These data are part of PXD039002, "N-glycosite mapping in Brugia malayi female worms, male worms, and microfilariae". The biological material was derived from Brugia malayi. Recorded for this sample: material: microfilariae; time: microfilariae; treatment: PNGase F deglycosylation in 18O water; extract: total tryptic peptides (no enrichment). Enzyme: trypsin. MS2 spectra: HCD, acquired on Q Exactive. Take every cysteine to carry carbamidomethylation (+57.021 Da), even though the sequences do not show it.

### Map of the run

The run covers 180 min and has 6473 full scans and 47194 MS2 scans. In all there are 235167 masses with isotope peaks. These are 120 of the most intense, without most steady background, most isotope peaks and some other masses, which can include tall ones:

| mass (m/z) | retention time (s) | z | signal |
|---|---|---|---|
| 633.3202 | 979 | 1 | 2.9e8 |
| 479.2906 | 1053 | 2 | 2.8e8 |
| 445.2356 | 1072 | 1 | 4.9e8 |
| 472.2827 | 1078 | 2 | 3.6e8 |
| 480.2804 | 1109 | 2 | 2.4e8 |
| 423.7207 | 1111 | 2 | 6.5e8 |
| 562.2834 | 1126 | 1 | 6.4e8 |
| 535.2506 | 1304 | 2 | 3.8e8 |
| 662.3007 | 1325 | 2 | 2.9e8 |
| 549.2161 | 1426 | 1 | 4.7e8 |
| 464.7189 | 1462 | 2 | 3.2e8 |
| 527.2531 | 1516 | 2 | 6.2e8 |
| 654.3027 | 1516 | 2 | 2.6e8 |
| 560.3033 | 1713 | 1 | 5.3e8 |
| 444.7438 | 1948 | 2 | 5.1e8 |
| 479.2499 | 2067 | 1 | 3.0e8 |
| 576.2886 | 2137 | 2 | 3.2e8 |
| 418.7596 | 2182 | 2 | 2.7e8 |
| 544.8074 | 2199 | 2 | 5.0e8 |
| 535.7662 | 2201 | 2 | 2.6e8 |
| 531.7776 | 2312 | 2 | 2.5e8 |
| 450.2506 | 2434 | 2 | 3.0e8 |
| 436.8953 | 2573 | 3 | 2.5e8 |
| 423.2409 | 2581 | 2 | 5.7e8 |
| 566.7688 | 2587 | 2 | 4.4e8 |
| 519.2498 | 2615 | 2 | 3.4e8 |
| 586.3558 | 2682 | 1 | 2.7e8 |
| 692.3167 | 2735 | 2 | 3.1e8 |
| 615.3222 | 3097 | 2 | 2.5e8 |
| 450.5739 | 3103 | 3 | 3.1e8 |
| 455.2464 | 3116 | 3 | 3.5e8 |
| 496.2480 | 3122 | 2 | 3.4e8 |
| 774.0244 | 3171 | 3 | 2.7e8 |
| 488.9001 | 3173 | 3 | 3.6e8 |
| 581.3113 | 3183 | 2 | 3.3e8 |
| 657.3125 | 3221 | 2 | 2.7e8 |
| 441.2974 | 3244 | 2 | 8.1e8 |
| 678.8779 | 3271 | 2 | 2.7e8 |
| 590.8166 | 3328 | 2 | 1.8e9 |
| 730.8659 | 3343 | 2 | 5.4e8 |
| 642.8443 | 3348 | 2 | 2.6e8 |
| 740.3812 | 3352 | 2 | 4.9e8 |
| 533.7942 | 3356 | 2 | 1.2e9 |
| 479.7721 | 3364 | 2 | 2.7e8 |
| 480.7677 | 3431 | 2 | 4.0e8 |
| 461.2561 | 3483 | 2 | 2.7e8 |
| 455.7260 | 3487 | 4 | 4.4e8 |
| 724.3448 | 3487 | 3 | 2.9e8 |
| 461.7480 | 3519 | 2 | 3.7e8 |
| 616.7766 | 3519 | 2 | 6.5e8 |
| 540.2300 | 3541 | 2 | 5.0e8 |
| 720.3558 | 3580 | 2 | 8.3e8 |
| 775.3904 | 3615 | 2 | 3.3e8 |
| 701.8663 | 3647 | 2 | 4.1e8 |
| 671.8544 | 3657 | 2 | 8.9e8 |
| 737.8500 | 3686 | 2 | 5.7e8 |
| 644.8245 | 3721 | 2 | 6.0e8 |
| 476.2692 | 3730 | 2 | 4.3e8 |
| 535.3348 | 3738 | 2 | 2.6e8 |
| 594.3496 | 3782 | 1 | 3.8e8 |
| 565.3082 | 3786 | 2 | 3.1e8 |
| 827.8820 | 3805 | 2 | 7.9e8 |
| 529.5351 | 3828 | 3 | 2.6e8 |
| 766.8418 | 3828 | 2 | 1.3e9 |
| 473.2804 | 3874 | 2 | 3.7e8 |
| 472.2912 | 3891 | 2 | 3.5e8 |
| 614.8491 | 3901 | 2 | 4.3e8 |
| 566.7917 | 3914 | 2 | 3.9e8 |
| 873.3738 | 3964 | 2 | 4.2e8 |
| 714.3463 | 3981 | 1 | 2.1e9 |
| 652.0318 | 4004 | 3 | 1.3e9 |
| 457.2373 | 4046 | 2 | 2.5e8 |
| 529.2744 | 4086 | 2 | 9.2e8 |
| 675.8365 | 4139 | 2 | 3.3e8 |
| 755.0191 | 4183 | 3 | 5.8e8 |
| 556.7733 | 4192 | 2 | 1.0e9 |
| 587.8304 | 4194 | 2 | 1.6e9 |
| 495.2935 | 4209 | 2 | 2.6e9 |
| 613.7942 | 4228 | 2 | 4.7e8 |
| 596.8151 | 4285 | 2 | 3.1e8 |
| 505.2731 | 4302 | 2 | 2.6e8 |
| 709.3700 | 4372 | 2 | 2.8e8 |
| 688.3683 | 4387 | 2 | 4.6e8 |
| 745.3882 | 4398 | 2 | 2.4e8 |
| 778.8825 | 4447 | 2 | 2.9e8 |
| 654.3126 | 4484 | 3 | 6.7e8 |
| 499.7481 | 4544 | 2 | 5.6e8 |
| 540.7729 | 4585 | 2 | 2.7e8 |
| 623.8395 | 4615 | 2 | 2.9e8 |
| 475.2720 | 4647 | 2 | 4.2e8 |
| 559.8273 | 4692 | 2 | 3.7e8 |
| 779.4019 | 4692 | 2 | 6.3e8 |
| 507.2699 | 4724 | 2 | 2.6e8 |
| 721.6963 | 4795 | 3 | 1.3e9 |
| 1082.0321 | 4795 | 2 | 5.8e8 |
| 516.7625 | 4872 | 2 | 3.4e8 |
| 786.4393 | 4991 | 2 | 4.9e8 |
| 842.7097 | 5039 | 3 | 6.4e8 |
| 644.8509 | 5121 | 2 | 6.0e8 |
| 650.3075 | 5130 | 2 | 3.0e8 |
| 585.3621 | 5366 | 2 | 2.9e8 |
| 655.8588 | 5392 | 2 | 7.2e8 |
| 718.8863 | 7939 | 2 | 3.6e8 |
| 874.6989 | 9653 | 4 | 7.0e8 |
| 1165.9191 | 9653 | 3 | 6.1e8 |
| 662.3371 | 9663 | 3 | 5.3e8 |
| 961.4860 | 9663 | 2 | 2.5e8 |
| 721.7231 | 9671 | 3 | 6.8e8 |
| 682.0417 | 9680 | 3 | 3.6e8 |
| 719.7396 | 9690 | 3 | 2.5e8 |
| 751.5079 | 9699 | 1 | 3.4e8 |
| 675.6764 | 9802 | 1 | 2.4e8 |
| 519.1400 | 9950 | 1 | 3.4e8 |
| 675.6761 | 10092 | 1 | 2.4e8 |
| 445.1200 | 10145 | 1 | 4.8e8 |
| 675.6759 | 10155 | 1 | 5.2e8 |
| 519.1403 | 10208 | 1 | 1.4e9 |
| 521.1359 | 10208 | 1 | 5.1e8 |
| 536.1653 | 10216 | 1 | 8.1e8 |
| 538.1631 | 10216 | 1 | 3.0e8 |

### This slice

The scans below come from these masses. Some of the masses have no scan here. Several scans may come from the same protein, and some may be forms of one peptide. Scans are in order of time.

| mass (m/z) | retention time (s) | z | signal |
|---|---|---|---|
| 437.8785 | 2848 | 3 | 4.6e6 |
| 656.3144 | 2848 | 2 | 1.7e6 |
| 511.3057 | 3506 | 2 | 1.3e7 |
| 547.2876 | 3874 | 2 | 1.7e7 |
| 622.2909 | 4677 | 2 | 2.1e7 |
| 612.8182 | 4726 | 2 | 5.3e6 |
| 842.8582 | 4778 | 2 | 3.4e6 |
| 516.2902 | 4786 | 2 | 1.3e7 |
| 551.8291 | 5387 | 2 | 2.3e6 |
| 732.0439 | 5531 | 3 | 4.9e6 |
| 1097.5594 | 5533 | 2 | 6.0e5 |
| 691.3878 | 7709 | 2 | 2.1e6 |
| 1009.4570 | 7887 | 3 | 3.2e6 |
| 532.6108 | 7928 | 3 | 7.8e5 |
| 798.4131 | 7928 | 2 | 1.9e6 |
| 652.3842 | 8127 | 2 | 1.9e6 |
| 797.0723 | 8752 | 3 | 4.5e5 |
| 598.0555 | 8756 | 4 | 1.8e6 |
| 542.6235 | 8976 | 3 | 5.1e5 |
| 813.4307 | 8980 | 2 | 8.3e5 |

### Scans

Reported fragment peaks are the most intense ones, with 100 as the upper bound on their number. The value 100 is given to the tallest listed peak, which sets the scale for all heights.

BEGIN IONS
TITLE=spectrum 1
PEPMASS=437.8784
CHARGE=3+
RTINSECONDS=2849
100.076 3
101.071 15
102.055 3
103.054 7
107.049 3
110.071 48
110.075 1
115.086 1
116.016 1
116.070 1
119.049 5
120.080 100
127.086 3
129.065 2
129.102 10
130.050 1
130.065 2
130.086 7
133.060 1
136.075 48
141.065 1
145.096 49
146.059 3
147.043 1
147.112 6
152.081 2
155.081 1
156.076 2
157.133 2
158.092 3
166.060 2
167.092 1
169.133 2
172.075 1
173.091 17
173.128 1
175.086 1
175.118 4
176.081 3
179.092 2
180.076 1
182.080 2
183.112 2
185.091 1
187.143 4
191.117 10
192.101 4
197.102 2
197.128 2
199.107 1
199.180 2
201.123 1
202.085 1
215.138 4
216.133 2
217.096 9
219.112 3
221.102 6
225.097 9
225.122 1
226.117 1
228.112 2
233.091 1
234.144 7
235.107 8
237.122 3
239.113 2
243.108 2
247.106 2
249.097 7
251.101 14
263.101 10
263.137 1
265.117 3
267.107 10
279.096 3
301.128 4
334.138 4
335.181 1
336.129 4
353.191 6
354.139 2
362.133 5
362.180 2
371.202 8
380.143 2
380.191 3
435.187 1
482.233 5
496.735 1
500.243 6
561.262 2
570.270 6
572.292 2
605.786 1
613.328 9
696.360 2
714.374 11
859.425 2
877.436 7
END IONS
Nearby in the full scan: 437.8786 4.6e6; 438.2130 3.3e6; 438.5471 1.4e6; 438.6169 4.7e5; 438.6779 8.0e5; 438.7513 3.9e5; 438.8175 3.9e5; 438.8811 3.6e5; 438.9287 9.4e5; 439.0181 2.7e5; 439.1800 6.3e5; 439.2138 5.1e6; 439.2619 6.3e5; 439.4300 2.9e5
Marked peaks:
| m/z | ion |
|---|---|
| 147.112 | y1 |
| 234.144 | y2 |
| 371.202 | y3 |
| 500.243 | y4 |
| 613.328 | y5 |
| 714.374 | y6 |
| 877.436 | y7 |
| 496.735 | y8^2+ |
| 570.270 | y9^2+ |
| 605.786 | y10^2+ |
| 173.091 | b2 |
| 435.187 | b4 |
| 129.102 | y1-H2O |
| 130.086 | y1-NH3 |
| 216.133 | y2-H2O |
| 353.191 | y3-H2O |
| 482.233 | y4-H2O |
| 696.360 | y6-H2O |
| 859.425 | y7-H2O |
| 561.262 | y9-H2O^2+ |
| 155.081 | b2-H2O |
| 145.096 | a2 |
| 187.143 | int(TL-CO) |
| 191.117 | int(AF-CO) |
| 197.102 | int(HS-CO) |
| 197.128 | int(TL-H2O) |
| 215.138 | int(TL) |
| 219.112 | int(AF) |
| 225.097 | int(HS) |
| 235.107 | int(FD-CO) |
| 237.122 | int(YT-CO) |
| 239.113 | int(EH-CO) |
| 247.106 | int(YT-H2O) |
| 249.097 | int(EH-H2O) |
| 251.101 | int(DY-CO) |
| 263.101 | int(FD) |
| 265.117 | int(YT) |
| 267.107 | int(EH) |
| 279.096 | int(DY) |
| 334.138 | int(AFD) |
| 336.129 | int(EHS-H2O) |
| 354.139 | int(EHS) |
| 362.133 | int(DYT-H2O) |
| 362.180 | int(LEH-H2O) |
| 380.143 | int(DYT) |
| 380.191 | int(LEH) |
| 102.055 | immonium E |
| 110.071 | immonium H |
| 120.080 | immonium F |
| 136.075 | immonium Y |
Call: TAFDYTLEHSK 99%
Protein: Api5-prov protein, putative (Bm10134, A0A0H5S7N7)

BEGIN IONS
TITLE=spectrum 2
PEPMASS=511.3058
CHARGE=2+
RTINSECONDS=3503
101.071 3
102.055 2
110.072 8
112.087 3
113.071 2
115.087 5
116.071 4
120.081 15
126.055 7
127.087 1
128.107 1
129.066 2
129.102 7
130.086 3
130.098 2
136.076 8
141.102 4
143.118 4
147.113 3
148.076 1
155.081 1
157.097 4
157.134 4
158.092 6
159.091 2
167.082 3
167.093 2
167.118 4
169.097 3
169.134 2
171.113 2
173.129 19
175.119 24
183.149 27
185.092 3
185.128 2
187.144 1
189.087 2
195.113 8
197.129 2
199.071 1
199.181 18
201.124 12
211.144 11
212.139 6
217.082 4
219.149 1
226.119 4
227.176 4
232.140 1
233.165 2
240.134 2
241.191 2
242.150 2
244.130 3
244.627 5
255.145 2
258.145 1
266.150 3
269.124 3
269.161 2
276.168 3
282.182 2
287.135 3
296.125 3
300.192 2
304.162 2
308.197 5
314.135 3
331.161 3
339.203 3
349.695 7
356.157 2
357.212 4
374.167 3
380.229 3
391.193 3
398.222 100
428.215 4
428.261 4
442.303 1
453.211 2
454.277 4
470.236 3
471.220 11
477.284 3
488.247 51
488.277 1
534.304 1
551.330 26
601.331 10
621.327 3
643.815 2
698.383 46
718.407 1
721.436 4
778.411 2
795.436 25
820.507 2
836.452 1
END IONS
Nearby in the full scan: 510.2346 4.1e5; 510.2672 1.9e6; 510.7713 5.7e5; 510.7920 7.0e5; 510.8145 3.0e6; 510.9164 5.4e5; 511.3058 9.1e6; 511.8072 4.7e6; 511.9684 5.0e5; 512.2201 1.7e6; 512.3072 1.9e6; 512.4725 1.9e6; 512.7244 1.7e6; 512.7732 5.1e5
Marked peaks:
| m/z | ion |
|---|---|
| 175.119 | y1 |
| 304.162 | y2 |
| 391.193 | y3 |
| 488.247 | y4 |
| 244.627 | y4^2+ |
| 601.331 | y5 |
| 698.383 | y6 |
| 349.695 | y6^2+ |
| 795.436 | y7 |
| 398.222 | y7^2+ |
| 227.176 | b2 |
| 158.092 | y1-NH3 |
| 287.135 | y2-NH3 |
| 374.167 | y3-NH3 |
| 470.236 | y4-H2O |
| 471.220 | y4-NH3 |
| 778.411 | y7-NH3 |
| 199.181 | a2 |
| 157.097 | int(PS-CO) |
| 167.082 | int(PS-H2O) |
| 167.118 | int(PP-CO) |
| 183.149 | int(IP-CO) |
| 185.092 | int(PS) |
| 189.087 | int(SE-CO) |
| 195.113 | int(PP) |
| 199.071 | int(SE-H2O) |
| 211.144 | int(IP) |
| 217.082 | int(SE) |
| 296.125 | int(PSE-H2O) |
| 308.197 | int(IPP) |
| 314.135 | int(PSE) |
| 621.327 | int(PPLPSE) |
| 102.055 | immonium E |
| 112.087 | immonium R-NH3 |
Call: LIPPLPSER 99%
Protein: Api5-prov protein, putative (Bm10134, A0A0H5S7N7)

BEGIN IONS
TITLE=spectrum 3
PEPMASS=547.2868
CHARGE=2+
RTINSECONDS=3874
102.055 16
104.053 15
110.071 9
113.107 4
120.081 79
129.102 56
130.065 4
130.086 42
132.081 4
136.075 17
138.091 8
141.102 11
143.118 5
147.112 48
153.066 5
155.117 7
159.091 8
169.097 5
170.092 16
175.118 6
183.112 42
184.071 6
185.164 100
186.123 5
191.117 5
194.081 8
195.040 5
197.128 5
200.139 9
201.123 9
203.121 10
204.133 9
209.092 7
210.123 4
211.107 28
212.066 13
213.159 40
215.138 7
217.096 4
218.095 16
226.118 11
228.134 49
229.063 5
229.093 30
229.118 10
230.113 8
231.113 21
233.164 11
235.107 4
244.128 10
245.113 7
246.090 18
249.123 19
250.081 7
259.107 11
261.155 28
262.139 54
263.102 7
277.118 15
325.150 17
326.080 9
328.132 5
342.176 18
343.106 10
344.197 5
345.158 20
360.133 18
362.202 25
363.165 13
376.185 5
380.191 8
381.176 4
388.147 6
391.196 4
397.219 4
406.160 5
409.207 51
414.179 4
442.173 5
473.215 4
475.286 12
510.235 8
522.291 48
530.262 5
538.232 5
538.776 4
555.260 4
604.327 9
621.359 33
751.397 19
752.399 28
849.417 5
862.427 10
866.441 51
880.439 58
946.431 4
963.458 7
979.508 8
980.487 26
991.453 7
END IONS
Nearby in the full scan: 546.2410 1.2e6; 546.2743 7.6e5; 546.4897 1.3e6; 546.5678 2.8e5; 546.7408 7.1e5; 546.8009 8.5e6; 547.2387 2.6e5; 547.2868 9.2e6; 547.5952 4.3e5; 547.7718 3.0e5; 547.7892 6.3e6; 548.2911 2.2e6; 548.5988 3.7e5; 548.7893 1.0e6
Marked peaks:
| m/z | ion |
|---|---|
| 147.112 | y1 |
| 262.139 | y2 |
| 409.207 | y3 |
| 522.291 | y4 |
| 621.359 | y5 |
| 752.399 | y6 |
| 866.441 | y7 |
| 980.487 | y8 |
| 228.134 | b2 |
| 342.176 | b3 |
| 473.215 | b4 |
| 129.102 | y1-H2O |
| 130.086 | y1-NH3 |
| 244.128 | y2-H2O |
| 245.113 | y2-NH3 |
| 391.196 | y3-H2O |
| 604.327 | y5-NH3 |
| 849.417 | y7-NH3 |
| 963.458 | y8-NH3 |
| 210.123 | b2-H2O |
| 211.107 | b2-NH3 |
| 325.150 | b3-NH3 |
| 555.260 | b5-NH3 |
| 200.139 | a2 |
| 538.776 | precursor-NH3^2+ |
| 218.095 | int(NM-CO) |
| 229.093 | int(NN) |
| 235.107 | int(FD-CO) |
| 246.090 | int(NM) |
| 263.102 | int(FD) |
| 344.197 | int(MVL) |
| 345.158 | int(NMV) |
| 360.133 | int(NNM) |
| 376.185 | int(LFD) |
| 104.053 | immonium M |
| 120.081 | immonium F |
Call: LNNMVLFDK 99%
Protein: 40S ribosomal protein S25 (bma-rps-25, A0A1P6C328)
Further peaks fit a co-eluting peptide: LVEFELTGGK/2 at m/z 546.80, with y2 204.133, b2 213.159, y3 261.155, y4 362.202, y5 475.286, y7 751.397, y8 880.439, y9 979.508

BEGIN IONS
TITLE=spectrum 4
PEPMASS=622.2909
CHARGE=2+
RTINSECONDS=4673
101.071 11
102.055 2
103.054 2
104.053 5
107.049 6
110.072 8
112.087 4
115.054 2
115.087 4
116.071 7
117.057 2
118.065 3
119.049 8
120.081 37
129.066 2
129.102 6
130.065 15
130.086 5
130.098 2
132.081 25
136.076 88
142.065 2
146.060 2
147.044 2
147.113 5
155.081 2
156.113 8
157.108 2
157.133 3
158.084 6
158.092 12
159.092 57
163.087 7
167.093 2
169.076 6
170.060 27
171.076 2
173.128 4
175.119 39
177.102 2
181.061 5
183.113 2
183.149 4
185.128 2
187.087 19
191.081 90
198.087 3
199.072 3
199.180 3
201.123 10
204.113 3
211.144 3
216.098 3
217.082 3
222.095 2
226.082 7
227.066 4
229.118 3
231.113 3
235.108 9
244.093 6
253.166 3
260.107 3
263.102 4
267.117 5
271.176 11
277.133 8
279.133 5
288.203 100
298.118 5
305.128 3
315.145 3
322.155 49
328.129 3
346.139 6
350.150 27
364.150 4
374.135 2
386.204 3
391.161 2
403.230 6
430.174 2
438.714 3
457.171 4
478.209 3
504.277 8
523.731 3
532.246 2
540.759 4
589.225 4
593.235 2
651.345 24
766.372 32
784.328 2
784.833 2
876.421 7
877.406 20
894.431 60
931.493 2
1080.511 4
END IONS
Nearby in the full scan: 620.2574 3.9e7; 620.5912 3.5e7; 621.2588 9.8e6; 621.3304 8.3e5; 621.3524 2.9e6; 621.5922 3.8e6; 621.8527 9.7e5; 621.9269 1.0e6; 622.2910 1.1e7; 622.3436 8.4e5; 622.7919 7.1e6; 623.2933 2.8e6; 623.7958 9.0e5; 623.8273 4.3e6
Marked peaks:
| m/z | ion |
|---|---|
| 175.119 | y1 |
| 288.203 | y2 |
| 403.230 | y3 |
| 504.277 | y4 |
| 651.345 | y5 |
| 766.372 | y6 |
| 894.431 | y7 |
| 1080.511 | y8 |
| 540.759 | y8^2+ |
| 350.150 | b2 |
| 478.209 | b3 |
| 593.235 | b4 |
| 157.108 | y1-H2O |
| 158.092 | y1-NH3 |
| 271.176 | y2-NH3 |
| 386.204 | y3-NH3 |
| 876.421 | y7-H2O |
| 877.406 | y7-NH3 |
| 438.714 | y7-H2O^2+ |
| 532.246 | y8-NH3^2+ |
| 322.155 | a2 |
| 199.072 | int(TD-H2O) |
| 201.123 | int(DL-CO) |
| 216.098 | int(QD-CO) |
| 217.082 | int(TD) |
| 229.118 | int(DL) |
| 235.108 | int(DF-CO) |
| 244.093 | int(QD) |
| 263.102 | int(DF) |
| 315.145 | int(WQ) |
| 346.139 | int(DFT-H2O) |
| 364.150 | int(DFT) |
| 391.161 | int(QDF) |
| 430.174 | int(WQD) |
| 101.071 | immonium Q |
| 112.087 | immonium R-NH3 |
| 120.081 | immonium F |
| 136.076 | immonium Y |
| 159.092 | immonium W |
Call: YWQDFTDLR 99%
Protein: Api5-prov protein, putative (Bm10134, A0A0H5S7N7)

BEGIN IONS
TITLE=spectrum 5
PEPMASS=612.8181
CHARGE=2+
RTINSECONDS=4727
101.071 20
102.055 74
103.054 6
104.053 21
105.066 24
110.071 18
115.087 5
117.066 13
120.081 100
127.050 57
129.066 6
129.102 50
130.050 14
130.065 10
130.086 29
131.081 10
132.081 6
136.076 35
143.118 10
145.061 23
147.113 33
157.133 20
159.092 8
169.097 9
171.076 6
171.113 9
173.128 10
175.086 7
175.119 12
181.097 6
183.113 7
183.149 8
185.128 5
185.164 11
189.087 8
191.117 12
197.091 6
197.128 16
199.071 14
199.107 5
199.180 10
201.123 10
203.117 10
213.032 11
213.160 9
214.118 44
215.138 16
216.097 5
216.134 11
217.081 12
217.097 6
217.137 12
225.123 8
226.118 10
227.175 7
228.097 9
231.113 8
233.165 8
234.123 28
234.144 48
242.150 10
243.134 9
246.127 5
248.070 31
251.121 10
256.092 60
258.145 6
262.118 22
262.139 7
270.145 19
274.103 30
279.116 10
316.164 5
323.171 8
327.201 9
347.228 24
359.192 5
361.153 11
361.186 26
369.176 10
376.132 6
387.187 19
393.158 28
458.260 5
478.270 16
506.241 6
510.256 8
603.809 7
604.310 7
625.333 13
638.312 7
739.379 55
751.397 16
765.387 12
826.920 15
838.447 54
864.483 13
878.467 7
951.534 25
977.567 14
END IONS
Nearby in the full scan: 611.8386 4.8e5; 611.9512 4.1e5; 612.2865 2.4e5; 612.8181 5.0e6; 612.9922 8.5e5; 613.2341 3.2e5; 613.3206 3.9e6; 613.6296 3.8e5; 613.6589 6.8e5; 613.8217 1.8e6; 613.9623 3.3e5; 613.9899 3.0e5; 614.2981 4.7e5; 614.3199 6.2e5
Marked peaks:
| m/z | ion |
|---|---|
| 147.113 | y1 |
| 234.144 | y2 |
| 347.228 | y3 |
| 478.270 | y4 |
| 625.333 | y5 |
| 739.379 | y6 |
| 838.447 | y7 |
| 951.534 | y8 |
| 145.061 | b2 |
| 274.103 | b3 |
| 387.187 | b4 |
| 129.102 | y1-H2O |
| 130.086 | y1-NH3 |
| 216.134 | y2-H2O |
| 361.186 | y6-H2O^2+ |
| 127.050 | b2-H2O |
| 256.092 | b3-H2O |
| 369.176 | b4-H2O |
| 117.066 | a2 |
| 359.192 | a4 |
| 603.809 | precursor-H2O^2+ |
| 173.128 | int(IS-CO) |
| 183.113 | int(IS-H2O) |
| 185.164 | int(LV-CO) |
| 189.087 | int(SE-CO) |
| 199.071 | int(SE-H2O) |
| 201.123 | int(IS) |
| 213.160 | int(LV) |
| 214.118 | int(VN) |
| 215.138 | int(EL-CO) |
| 217.081 | int(SE) |
| 225.123 | int(EL-H2O) |
| 234.123 | int(NF-CO) |
| 243.134 | int(EL) |
| 251.121 | int(FM-CO) |
| 262.118 | int(NF) |
| 279.116 | int(FM) |
| 327.201 | int(LVN) |
| 393.158 | int(NFM) |
| 506.241 | int(NFMI) |
| 102.055 | immonium E |
| 104.053 | immonium M |
| 120.081 | immonium F |
| 604.310 | precursor-H2O^2+ iso1 |
Call: GSELVNFMISK 99%
Protein: Api5-prov protein, putative (Bm10134, A0A0H5S7N7)

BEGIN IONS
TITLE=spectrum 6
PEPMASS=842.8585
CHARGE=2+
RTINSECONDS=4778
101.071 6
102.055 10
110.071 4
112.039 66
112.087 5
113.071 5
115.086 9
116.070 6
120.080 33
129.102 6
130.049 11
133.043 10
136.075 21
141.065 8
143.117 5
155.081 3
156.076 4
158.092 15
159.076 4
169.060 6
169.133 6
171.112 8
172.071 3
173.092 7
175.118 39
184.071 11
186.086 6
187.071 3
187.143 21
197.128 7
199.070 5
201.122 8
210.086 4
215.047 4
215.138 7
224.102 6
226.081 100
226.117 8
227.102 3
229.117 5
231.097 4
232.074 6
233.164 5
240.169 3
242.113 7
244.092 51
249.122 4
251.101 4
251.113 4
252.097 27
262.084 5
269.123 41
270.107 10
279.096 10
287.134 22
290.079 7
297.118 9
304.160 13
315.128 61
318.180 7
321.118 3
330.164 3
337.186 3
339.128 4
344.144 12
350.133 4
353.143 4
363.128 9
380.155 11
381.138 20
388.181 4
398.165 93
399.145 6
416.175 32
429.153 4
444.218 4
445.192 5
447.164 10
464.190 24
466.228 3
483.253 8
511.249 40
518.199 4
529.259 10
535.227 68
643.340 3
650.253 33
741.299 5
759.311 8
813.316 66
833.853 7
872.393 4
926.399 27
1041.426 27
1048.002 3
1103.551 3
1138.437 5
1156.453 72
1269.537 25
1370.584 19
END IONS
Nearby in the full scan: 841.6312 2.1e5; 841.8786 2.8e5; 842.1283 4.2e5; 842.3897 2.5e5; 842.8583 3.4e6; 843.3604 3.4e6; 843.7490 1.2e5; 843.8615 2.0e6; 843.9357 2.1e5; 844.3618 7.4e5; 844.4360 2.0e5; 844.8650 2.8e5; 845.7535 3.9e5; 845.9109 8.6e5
Marked peaks:
| m/z | ion |
|---|---|
| 175.118 | y1 |
| 304.160 | y2 |
| 464.190 | y3 |
| 535.227 | y4 |
| 650.253 | y5 |
| 813.316 | y6 |
| 926.399 | y7 |
| 1041.426 | y8 |
| 1156.453 | y9 |
| 1269.537 | y10 |
| 1370.584 | y11 |
| 130.049 | b1 |
| 244.092 | b2 |
| 315.128 | b3 |
| 416.175 | b4 |
| 529.259 | b5 |
| 759.311 | b7 |
| 872.393 | b8 |
| 158.092 | y1-NH3 |
| 447.164 | y3-NH3 |
| 518.199 | y4-NH3 |
| 1138.437 | y9-H2O |
| 226.081 | b2-H2O |
| 297.118 | b3-H2O |
| 398.165 | b4-H2O |
| 399.145 | b4-NH3 |
| 511.249 | b5-H2O |
| 741.299 | b7-H2O |
| 102.055 | a1 |
| 287.134 | a3 |
| 388.181 | a4 |
| 833.853 | precursor-H2O^2+ |
| 155.081 | int(AT-H2O) |
| 159.076 | int(DA-CO) |
| 173.092 | int(AT) |
| 186.086 | int(NA) |
| 187.071 | int(DA) |
| 187.143 | int(TI-CO) |
| 197.128 | int(TI-H2O) |
| 201.122 | int(ID-CO) |
| 215.138 | int(TI) |
| 229.117 | int(ID) |
| 232.074 | int(AC) |
| 251.101 | int(YD-CO) |
| 262.084 | int(CE-CO) |
| 279.096 | int(YD) |
| 290.079 | int(CE) |
| 330.164 | int(TID) |
| 344.144 | int(IDD) |
| 350.133 | int(YDA) |
| 445.192 | int(TIDD) |
| 112.087 | immonium R-NH3 |
| 133.043 | immonium C(cam) |
| 136.075 | immonium Y |
Call: [Acetyl]-SNATIDDIYDACER 99%
Protein: Api5-prov protein, putative (Bm10134, A0A0H5S7N7)

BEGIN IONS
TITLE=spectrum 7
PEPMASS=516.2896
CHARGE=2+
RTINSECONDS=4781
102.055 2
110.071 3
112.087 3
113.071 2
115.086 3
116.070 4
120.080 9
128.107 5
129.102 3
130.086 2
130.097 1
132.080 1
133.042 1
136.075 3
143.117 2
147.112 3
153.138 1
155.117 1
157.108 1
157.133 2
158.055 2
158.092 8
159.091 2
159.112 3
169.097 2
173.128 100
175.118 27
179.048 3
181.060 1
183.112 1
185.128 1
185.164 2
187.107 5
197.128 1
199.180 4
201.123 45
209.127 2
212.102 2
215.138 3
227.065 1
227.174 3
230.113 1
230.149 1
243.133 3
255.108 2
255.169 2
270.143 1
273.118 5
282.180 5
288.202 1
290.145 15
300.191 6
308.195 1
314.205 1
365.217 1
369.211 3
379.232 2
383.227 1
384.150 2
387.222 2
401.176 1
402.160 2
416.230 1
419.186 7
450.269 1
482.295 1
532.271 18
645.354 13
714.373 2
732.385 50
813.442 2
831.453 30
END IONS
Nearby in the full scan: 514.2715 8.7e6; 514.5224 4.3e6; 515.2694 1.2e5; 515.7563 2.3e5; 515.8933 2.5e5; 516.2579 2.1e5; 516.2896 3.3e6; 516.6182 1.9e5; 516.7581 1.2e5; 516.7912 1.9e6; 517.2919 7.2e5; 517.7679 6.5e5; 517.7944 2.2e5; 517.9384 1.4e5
Marked peaks:
| m/z | ion |
|---|---|
| 175.118 | y1 |
| 290.145 | y2 |
| 419.186 | y3 |
| 532.271 | y4 |
| 645.354 | y5 |
| 732.385 | y6 |
| 831.453 | y7 |
| 416.230 | y7^2+ |
| 201.123 | b2 |
| 300.191 | b3 |
| 387.222 | b4 |
| 157.108 | y1-H2O |
| 158.092 | y1-NH3 |
| 273.118 | y2-NH3 |
| 401.176 | y3-H2O |
| 402.160 | y3-NH3 |
| 714.373 | y6-H2O |
| 813.442 | y7-H2O |
| 183.112 | b2-H2O |
| 282.180 | b3-H2O |
| 369.211 | b4-H2O |
| 482.295 | b5-H2O |
| 173.128 | a2 |
| 159.112 | int(VS-CO) |
| 169.097 | int(VS-H2O) |
| 187.107 | int(VS) |
| 199.180 | int(LL-CO) |
| 215.138 | int(LE-CO) |
| 227.174 | int(LL) |
| 243.133 | int(LE) |
| 314.205 | int(SLL) |
| 102.055 | immonium E |
| 112.087 | immonium R-NH3 |
Call: SLVSLLEDR 99%
Protein: Api5-prov protein, putative (Bm10134, A0A0H5S7N7)

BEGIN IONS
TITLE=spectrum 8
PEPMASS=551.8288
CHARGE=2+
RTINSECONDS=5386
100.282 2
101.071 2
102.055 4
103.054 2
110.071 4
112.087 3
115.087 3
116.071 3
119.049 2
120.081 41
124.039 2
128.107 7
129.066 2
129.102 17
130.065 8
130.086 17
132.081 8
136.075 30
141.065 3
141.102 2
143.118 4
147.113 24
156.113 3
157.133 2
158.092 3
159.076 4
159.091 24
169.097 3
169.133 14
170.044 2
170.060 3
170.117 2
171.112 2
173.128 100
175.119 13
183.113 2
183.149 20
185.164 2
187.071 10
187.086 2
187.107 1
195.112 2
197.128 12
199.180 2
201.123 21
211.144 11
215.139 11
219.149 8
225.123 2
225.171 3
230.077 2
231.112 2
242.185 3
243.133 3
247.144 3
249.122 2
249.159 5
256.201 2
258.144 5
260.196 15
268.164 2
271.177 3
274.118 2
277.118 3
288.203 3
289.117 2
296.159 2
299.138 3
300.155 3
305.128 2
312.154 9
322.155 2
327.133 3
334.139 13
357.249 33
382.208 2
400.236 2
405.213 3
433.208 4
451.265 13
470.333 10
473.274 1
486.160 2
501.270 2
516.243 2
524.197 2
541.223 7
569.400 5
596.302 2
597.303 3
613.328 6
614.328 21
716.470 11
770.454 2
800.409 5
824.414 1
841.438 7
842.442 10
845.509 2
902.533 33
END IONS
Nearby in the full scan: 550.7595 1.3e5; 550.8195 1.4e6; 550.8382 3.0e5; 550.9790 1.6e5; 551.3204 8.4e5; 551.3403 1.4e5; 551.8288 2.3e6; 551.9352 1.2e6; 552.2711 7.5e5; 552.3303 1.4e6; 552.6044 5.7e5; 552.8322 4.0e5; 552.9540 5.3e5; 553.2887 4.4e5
Marked peaks:
| m/z | ion |
|---|---|
| 147.113 | y1 |
| 260.196 | y2 |
| 357.249 | y3 |
| 470.333 | y4 |
| 569.400 | y5 |
| 716.470 | y6 |
| 845.509 | y7 |
| 902.533 | y8 |
| 201.123 | b2 |
| 258.144 | b3 |
| 129.102 | y1-H2O |
| 130.086 | y1-NH3 |
| 242.185 | y2-H2O |
| 183.113 | b2-H2O |
| 516.243 | b5-H2O |
| 173.128 | a2 |
| 143.118 | int(LG-CO) |
| 159.076 | int(GE-CO) |
| 171.112 | int(LG) |
| 183.149 | int(LP-CO) |
| 187.071 | int(GE) |
| 211.144 | int(LP) |
| 219.149 | int(FV-CO) |
| 247.144 | int(FV) |
| 249.122 | int(EF-CO) |
| 277.118 | int(EF) |
| 300.155 | int(LGE) |
| 334.139 | int(GEF) |
| 433.208 | int(GEFV) |
| 102.055 | immonium E |
| 120.081 | immonium F |
Call: SLGEFVLPLK 99%
Protein: C2 domain containing protein (Bm1_28640, A0A8L7TAJ3)

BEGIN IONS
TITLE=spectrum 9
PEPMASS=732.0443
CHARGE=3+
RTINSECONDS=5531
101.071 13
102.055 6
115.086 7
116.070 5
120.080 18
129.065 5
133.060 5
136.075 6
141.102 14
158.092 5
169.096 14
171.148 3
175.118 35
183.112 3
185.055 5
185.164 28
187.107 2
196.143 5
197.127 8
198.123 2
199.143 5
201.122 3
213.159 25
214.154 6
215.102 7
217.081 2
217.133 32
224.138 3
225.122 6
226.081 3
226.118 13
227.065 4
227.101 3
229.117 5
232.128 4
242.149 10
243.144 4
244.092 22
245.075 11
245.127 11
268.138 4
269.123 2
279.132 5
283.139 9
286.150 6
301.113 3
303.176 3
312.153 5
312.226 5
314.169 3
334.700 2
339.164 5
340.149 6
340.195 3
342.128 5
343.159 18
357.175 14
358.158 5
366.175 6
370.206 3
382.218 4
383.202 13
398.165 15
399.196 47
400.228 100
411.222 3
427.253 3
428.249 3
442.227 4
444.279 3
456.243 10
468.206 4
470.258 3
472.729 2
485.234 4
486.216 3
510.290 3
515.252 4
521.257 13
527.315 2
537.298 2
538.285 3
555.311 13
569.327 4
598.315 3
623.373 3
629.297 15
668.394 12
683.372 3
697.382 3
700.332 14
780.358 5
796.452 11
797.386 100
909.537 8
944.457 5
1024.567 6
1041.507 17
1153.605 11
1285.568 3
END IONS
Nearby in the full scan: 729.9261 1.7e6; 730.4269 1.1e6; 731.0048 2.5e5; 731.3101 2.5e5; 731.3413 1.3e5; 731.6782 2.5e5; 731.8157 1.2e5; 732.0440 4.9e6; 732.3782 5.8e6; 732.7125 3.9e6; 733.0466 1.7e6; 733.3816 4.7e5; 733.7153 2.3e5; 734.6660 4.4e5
Marked peaks:
| m/z | ion |
|---|---|
| 175.118 | y1 |
| 303.176 | y2 |
| 400.228 | y3 |
| 515.252 | y4 |
| 629.297 | y5 |
| 700.332 | y6 |
| 797.386 | y7 |
| 399.196 | y7^2+ |
| 944.457 | y8 |
| 472.729 | y8^2+ |
| 1041.507 | y9 |
| 521.257 | y9^2+ |
| 1285.568 | y11 |
| 213.159 | b2 |
| 312.226 | b3 |
| 427.253 | b4 |
| 555.311 | b5 |
| 668.394 | b6 |
| 796.452 | b7 |
| 909.537 | b8 |
| 1024.567 | b9 |
| 1153.605 | b10 |
| 158.092 | y1-NH3 |
| 286.150 | y2-NH3 |
| 382.218 | y3-H2O |
| 383.202 | y3-NH3 |
| 780.358 | y7-NH3 |
| 537.298 | b5-H2O |
| 538.285 | b5-NH3 |
| 185.164 | a2 |
| 527.315 | a5 |
| 141.102 | int(PA-CO) |
| 169.096 | int(PA) |
| 171.148 | int(VV-CO) |
| 187.107 | int(VD-CO) |
| 198.123 | int(PQ-CO) |
| 199.143 | int(VV) |
| 201.122 | int(ID-CO) |
| 214.154 | int(QI-CO) |
| 215.102 | int(VD) |
| 217.081 | int(DE-CO) |
| 217.133 | int(PF-CO) |
| 226.118 | int(PQ) |
| 227.065 | int(DE-H2O) |
| 227.101 | int(EP) |
| 229.117 | int(ID) |
| 242.149 | int(QI) |
| 244.092 | int(DQ) |
| 245.075 | int(DE) |
| 245.127 | int(PF) |
| 283.139 | int(PAN) |
| 301.113 | int(AND) |
| 314.169 | int(VVD) |
| 340.149 | int(IDE-H2O) |
| 342.128 | int(DEP) |
| 343.159 | int(VDQ) |
| 357.175 | int(DQI) |
| 358.158 | int(IDE) |
| 370.206 | int(QIQ) |
| 398.165 | int(PAND) |
| 442.227 | int(VVDQ) |
| 456.243 | int(VDQI) |
| 470.258 | int(IQID) |
| 485.234 | int(DQIQ) |
| 486.216 | int(QIDE) |
| 101.071 | immonium Q |
| 102.055 | immonium E |
| 120.080 | immonium F |
Call: IVVDQIQIDEPFPANDPQR 99%
Protein: Api5-prov protein, putative (Bm10134, A0A0H5S7N7)

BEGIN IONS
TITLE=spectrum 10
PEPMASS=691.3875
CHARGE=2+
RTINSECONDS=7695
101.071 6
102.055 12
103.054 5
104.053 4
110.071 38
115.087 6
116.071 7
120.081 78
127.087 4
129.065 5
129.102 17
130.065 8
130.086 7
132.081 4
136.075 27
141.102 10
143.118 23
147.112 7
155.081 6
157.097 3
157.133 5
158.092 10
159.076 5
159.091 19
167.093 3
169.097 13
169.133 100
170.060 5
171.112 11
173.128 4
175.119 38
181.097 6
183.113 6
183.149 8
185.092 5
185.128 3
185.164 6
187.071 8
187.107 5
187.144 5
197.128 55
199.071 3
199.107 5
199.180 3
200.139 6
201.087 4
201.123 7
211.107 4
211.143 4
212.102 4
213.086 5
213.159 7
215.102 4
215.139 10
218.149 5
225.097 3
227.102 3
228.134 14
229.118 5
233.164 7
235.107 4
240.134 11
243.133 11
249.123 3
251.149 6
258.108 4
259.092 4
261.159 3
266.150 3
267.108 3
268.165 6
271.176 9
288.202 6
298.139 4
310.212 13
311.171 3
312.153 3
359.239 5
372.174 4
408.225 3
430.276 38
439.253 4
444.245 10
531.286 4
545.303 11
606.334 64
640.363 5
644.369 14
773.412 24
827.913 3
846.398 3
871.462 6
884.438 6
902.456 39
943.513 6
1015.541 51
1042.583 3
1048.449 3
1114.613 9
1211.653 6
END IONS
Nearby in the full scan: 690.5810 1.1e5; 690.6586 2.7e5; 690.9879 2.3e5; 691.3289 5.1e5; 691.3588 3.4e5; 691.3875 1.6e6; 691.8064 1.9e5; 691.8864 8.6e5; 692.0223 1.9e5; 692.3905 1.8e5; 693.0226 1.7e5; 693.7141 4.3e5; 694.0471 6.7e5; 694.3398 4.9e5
Marked peaks:
| m/z | ion |
|---|---|
| 175.119 | y1 |
| 288.202 | y2 |
| 359.239 | y3 |
| 430.276 | y4 |
| 545.303 | y5 |
| 644.369 | y6 |
| 773.412 | y7 |
| 902.456 | y8 |
| 1015.541 | y9 |
| 1114.613 | y10 |
| 1211.653 | y11 |
| 606.334 | y11^2+ |
| 171.112 | b2 |
| 268.165 | b3 |
| 158.092 | y1-NH3 |
| 271.176 | y2-NH3 |
| 884.438 | y8-H2O |
| 143.118 | a2 |
| 258.108 | int(DAA) |
| 310.212 | int(IPV) |
| 372.174 | int(LEE) |
| 439.253 | int(PVLE) |
| 102.055 | immonium E |
Call: GIPVLEEVDAALR 99%
Protein: Api5-prov protein, putative (Bm10134, A0A0H5S7N7)

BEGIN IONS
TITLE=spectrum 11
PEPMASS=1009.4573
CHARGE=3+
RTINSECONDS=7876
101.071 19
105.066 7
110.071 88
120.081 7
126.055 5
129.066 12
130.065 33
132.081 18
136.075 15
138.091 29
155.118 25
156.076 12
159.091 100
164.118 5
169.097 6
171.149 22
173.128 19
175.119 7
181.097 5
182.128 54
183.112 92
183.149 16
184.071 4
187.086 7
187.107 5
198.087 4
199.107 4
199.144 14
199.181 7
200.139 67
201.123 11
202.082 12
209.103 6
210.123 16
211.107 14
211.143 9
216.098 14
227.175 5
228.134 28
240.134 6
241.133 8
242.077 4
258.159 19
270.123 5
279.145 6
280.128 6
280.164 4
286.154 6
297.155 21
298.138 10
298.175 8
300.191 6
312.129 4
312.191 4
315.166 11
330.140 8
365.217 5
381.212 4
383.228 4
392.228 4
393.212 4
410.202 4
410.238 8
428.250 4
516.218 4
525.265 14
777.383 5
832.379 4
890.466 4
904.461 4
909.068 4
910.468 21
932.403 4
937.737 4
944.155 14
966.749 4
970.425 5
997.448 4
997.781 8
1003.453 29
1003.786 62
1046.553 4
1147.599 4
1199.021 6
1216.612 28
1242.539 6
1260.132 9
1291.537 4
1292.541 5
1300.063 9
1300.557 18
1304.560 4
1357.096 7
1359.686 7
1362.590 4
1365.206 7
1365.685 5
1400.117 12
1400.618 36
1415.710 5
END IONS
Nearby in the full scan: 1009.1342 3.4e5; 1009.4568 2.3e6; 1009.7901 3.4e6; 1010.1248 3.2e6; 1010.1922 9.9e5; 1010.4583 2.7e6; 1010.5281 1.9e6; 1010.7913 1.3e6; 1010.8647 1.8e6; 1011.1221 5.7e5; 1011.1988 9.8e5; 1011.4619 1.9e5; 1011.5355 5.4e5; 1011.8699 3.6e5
Marked peaks: none made
Call: no reliable match

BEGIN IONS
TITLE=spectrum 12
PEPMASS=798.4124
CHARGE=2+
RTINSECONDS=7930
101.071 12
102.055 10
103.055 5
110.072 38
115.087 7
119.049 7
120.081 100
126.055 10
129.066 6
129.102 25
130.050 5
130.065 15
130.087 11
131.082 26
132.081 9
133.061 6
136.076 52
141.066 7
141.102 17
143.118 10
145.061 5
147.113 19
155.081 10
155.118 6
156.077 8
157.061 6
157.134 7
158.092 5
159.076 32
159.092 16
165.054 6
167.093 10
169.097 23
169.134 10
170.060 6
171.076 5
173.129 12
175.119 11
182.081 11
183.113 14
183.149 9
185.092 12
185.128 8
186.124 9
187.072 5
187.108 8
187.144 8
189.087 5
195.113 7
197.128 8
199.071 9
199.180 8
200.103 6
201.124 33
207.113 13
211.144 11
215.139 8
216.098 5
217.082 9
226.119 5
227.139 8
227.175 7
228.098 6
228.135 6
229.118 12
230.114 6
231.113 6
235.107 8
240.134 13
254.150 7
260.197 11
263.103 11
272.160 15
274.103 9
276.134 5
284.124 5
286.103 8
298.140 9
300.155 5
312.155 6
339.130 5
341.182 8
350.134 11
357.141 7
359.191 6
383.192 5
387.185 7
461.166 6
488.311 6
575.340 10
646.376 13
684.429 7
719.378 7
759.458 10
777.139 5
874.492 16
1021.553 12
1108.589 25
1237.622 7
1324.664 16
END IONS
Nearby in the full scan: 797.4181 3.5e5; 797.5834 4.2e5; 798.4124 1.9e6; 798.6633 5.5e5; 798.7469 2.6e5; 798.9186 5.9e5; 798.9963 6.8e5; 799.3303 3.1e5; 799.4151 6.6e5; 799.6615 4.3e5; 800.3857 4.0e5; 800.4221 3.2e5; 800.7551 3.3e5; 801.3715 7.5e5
Marked peaks:
| m/z | ion |
|---|---|
| 147.113 | y1 |
| 260.197 | y2 |
| 488.311 | y4 |
| 575.340 | y5 |
| 646.376 | y6 |
| 759.458 | y7 |
| 874.492 | y8 |
| 1021.553 | y9 |
| 1108.589 | y10 |
| 1237.622 | y11 |
| 1324.664 | y12 |
| 719.378 | y13^2+ |
| 159.076 | b2 |
| 272.160 | b3 |
| 359.191 | b4 |
| 129.102 | y1-H2O |
| 130.087 | y1-NH3 |
| 141.066 | b2-H2O |
| 254.150 | b3-H2O |
| 341.182 | b4-H2O |
| 131.082 | a2 |
| 274.103 | int(ASD) |
| 300.155 | int(DLA) |
| 350.134 | int(SFD) |
| 387.185 | int(DLAS) |
| 102.055 | immonium E |
| 120.081 | immonium F |
Call: SALSESFDLASDIIK 99%
Protein: Beta-lactamase domain-containing protein (Bm18095, A0A4E9F445)

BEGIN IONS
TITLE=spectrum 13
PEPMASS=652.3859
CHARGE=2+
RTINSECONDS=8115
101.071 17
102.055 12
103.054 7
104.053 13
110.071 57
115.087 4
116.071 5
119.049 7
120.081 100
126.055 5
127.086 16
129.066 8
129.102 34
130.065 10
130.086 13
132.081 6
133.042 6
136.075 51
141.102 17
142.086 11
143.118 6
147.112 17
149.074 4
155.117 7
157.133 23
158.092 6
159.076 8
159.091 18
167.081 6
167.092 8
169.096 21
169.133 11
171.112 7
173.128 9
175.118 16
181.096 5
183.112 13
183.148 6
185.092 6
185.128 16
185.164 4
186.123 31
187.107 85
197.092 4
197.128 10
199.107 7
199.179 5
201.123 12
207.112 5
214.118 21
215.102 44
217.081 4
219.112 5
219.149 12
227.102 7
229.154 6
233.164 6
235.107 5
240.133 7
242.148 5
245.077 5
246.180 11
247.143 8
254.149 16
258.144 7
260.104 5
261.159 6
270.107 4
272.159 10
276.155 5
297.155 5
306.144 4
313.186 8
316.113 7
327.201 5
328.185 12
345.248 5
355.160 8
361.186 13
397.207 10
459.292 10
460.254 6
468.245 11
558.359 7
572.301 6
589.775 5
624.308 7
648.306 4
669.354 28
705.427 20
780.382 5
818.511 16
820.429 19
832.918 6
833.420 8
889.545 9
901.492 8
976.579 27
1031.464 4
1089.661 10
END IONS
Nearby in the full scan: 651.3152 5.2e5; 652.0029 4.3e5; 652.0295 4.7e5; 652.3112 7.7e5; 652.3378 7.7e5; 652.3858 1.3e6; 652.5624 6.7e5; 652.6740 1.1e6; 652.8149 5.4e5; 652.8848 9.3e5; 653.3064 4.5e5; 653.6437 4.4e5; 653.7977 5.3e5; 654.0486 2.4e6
Marked peaks:
| m/z | ion |
|---|---|
| 147.112 | y1 |
| 246.180 | y2 |
| 345.248 | y3 |
| 459.292 | y4 |
| 558.359 | y5 |
| 705.427 | y6 |
| 818.511 | y7 |
| 889.545 | y8 |
| 976.579 | y9 |
| 1089.661 | y10 |
| 215.102 | b2 |
| 328.185 | b3 |
| 129.102 | y1-H2O |
| 130.086 | y1-NH3 |
| 229.154 | y2-NH3 |
| 197.092 | b2-H2O |
| 397.207 | b4-H2O |
| 468.245 | b5-H2O |
| 187.107 | a2 |
| 254.149 | int(LSA-H2O) |
| 272.159 | int(LSA) |
| 313.186 | int(VNV) |
| 361.186 | int(FVN) |
| 460.254 | int(FVNV) |
| 120.081 | immonium F |
Call: DVLSAIFVNVVK 99%
Protein: Api5-prov protein, putative (Bm10134, A0A0H5S7N7)

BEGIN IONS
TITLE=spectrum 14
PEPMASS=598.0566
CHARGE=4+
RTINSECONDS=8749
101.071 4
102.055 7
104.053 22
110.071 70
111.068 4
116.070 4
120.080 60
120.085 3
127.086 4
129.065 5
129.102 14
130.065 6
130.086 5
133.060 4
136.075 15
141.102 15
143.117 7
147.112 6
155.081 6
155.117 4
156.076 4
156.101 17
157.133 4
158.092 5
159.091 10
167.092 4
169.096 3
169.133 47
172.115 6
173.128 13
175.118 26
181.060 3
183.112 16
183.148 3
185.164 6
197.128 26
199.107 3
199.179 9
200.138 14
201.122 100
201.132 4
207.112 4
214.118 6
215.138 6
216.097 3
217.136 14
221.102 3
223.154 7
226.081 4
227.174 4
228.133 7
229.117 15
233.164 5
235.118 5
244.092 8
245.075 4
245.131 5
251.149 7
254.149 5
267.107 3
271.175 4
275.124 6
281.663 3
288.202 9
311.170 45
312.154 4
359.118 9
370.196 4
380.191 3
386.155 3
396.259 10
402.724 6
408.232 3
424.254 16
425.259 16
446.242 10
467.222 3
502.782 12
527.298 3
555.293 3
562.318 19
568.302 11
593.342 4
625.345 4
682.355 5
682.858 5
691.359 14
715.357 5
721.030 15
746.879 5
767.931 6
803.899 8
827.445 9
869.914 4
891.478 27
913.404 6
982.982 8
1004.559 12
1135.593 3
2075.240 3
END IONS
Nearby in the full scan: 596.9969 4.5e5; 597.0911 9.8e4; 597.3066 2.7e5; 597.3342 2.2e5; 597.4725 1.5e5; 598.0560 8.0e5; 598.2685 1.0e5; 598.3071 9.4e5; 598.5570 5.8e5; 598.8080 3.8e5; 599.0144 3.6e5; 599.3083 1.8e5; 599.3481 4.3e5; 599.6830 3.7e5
Marked peaks:
| m/z | ion |
|---|---|
| 175.118 | y1 |
| 288.202 | y2 |
| 425.259 | y3 |
| 562.318 | y4 |
| 281.663 | y4^2+ |
| 691.359 | y5 |
| 402.724 | y6^2+ |
| 891.478 | y7 |
| 446.242 | y7^2+ |
| 1004.559 | y8 |
| 502.782 | y8^2+ |
| 1135.593 | y9 |
| 568.302 | y9^2+ |
| 682.355 | y11^2+ |
| 746.879 | y12^2+ |
| 803.899 | y13^2+ |
| 721.030 | y18^3+ |
| 229.117 | b2 |
| 158.092 | y1-NH3 |
| 271.175 | y2-NH3 |
| 408.232 | y3-NH3 |
| 201.122 | a2 |
| 169.133 | int(PV-CO) |
| 197.128 | int(PV) |
| 200.138 | int(NL-CO) |
| 214.118 | int(VN) |
| 216.097 | int(NE-CO) |
| 217.136 | int(LM-CO) |
| 223.154 | int(HI-CO) |
| 226.081 | int(NE-H2O) |
| 228.133 | int(NL) |
| 244.092 | int(NE) |
| 245.075 | int(ED) |
| 245.131 | int(LM) |
| 251.149 | int(HI) |
| 267.107 | int(EH) |
| 275.124 | int(HH) |
| 311.170 | int(PVN) |
| 359.118 | int(NED) |
| 380.191 | int(IEH) |
| 424.254 | int(IPVN) |
| 467.222 | int(SIEH) |
| 555.293 | int(PVNLM) |
| 102.055 | immonium E |
| 104.053 | immonium M |
| 110.071 | immonium H |
| 682.858 | y11^2+ iso1 |
Call: DIPVNLMNEDLMISIEHHIR 99%
Protein: Api5-prov protein, putative (Bm10134, A0A0H5S7N7)

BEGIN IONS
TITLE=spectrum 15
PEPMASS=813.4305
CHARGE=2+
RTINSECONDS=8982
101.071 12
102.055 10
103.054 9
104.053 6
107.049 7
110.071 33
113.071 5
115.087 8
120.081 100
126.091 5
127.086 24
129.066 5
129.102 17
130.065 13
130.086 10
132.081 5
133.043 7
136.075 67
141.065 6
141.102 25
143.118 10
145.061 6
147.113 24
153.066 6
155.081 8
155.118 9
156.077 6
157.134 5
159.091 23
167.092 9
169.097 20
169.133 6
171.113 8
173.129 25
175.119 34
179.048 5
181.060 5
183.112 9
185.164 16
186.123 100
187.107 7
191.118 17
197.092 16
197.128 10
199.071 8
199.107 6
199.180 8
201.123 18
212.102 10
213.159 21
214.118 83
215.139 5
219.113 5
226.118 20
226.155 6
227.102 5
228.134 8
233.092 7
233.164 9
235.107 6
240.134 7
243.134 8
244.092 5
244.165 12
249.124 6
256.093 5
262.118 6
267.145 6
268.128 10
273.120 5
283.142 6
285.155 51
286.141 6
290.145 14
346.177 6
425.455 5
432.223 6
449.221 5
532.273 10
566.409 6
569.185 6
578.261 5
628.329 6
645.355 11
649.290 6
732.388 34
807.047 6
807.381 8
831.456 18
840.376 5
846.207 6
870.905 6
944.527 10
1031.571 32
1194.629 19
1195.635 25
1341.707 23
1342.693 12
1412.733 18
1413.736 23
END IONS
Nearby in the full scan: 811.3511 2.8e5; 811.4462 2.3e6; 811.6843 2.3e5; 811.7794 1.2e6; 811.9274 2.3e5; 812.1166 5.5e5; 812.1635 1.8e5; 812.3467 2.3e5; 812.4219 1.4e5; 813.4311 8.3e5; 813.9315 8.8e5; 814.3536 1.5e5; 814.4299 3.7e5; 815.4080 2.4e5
Relative to scan 7, the neutral mass is about 594.28 Da heavier. The peaks in common include scan 7's y1, y2, y4, y5, y6 and y7.
Marked peaks:
| m/z | ion |
|---|---|
| 175.119 | y1 |
| 290.145 | y2 |
| 532.273 | y4 |
| 645.355 | y5 |
| 732.388 | y6 |
| 831.456 | y7 |
| 1031.571 | y9 |
| 1194.629 | y10 |
| 1341.707 | y11 |
| 1412.733 | y12 |
| 214.118 | b2 |
| 285.155 | b3 |
| 432.223 | b4 |
| 273.120 | y2-NH3 |
| 628.329 | y5-NH3 |
| 197.092 | b2-NH3 |
| 267.145 | b3-H2O |
| 268.128 | b3-NH3 |
| 578.261 | b5-NH3 |
| 186.123 | a2 |
| 143.118 | int(VA-CO) |
| 169.097 | int(VS-H2O) |
| 171.113 | int(VA) |
| 173.129 | int(SL-CO) |
| 183.112 | int(SL-H2O) |
| 185.164 | int(LV-CO) |
| 187.107 | int(VS) |
| 191.118 | int(AF-CO) |
| 201.123 | int(SL) |
| 213.159 | int(LV) |
| 215.139 | int(LE-CO) |
| 219.113 | int(AF) |
| 243.134 | int(LE) |
| 102.055 | immonium E |
| 120.081 | immonium F |
| 136.075 | immonium Y |
| 1195.635 | y10 iso1 |
| 1413.736 | y12 iso1 |
Call: NVAFYSLVSLLEDR 99%
Protein: Api5-prov protein, putative (Bm10134, A0A0H5S7N7)

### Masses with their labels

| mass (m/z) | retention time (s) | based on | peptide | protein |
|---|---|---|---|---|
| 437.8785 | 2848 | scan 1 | TAFDYTLEHSK | Api5-prov protein, putative (A0A0H5S7N7) |
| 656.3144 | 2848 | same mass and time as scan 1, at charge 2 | TAFDYTLEHSK | Api5-prov protein, putative (A0A0H5S7N7) |
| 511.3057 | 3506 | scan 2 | LIPPLPSER | Api5-prov protein, putative (A0A0H5S7N7) |
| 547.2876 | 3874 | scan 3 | LNNMVLFDK | bma-rps-25 |
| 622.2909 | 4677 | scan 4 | YWQDFTDLR | Api5-prov protein, putative (A0A0H5S7N7) |
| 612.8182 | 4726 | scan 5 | GSELVNFMISK | Api5-prov protein, putative (A0A0H5S7N7) |
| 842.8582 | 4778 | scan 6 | [Acetyl]-SNATIDDIYDACER | Api5-prov protein, putative (A0A0H5S7N7) |
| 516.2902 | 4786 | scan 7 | SLVSLLEDR | Api5-prov protein, putative (A0A0H5S7N7) |
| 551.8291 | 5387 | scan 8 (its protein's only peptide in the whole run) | SLGEFVLPLK | C2 domain containing protein (A0A8L7TAJ3) (rests on one peptide) |
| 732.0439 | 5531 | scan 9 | IVVDQIQIDEPFPANDPQR | Api5-prov protein, putative (A0A0H5S7N7) |
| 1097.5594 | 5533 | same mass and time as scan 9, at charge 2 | IVVDQIQIDEPFPANDPQR | Api5-prov protein, putative (A0A0H5S7N7) |
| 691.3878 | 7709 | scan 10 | GIPVLEEVDAALR | Api5-prov protein, putative (A0A0H5S7N7) |
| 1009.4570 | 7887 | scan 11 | unknown | - |
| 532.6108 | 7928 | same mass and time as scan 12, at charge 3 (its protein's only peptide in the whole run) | SALSESFDLASDIIK | Beta-lactamase domain-containing protein (A0A4E9F445) (rests on one peptide) |
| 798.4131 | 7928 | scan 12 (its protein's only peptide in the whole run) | SALSESFDLASDIIK | Beta-lactamase domain-containing protein (A0A4E9F445) (rests on one peptide) |
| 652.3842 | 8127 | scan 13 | DVLSAIFVNVVK | Api5-prov protein, putative (A0A0H5S7N7) |
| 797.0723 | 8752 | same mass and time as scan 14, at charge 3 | DIPVNLMNEDLMISIEHHIR | Api5-prov protein, putative (A0A0H5S7N7) |
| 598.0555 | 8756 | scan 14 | DIPVNLMNEDLMISIEHHIR | Api5-prov protein, putative (A0A0H5S7N7) |
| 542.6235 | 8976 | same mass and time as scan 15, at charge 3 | NVAFYSLVSLLEDR | Api5-prov protein, putative (A0A0H5S7N7) |
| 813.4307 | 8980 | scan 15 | NVAFYSLVSLLEDR | Api5-prov protein, putative (A0A0H5S7N7) |

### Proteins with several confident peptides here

- Scans 1, 2, 4, 5, 6, 7, 9, 10, 13, 14 and 15: 11 peptides of Api5-prov protein, putative (Bm10134, A0A0H5S7N7). These scans cover residues 2-15, 52-74, 133-144, 164-183, 219-237, 258-281, 313-321 and 358-368 of its 500 residues.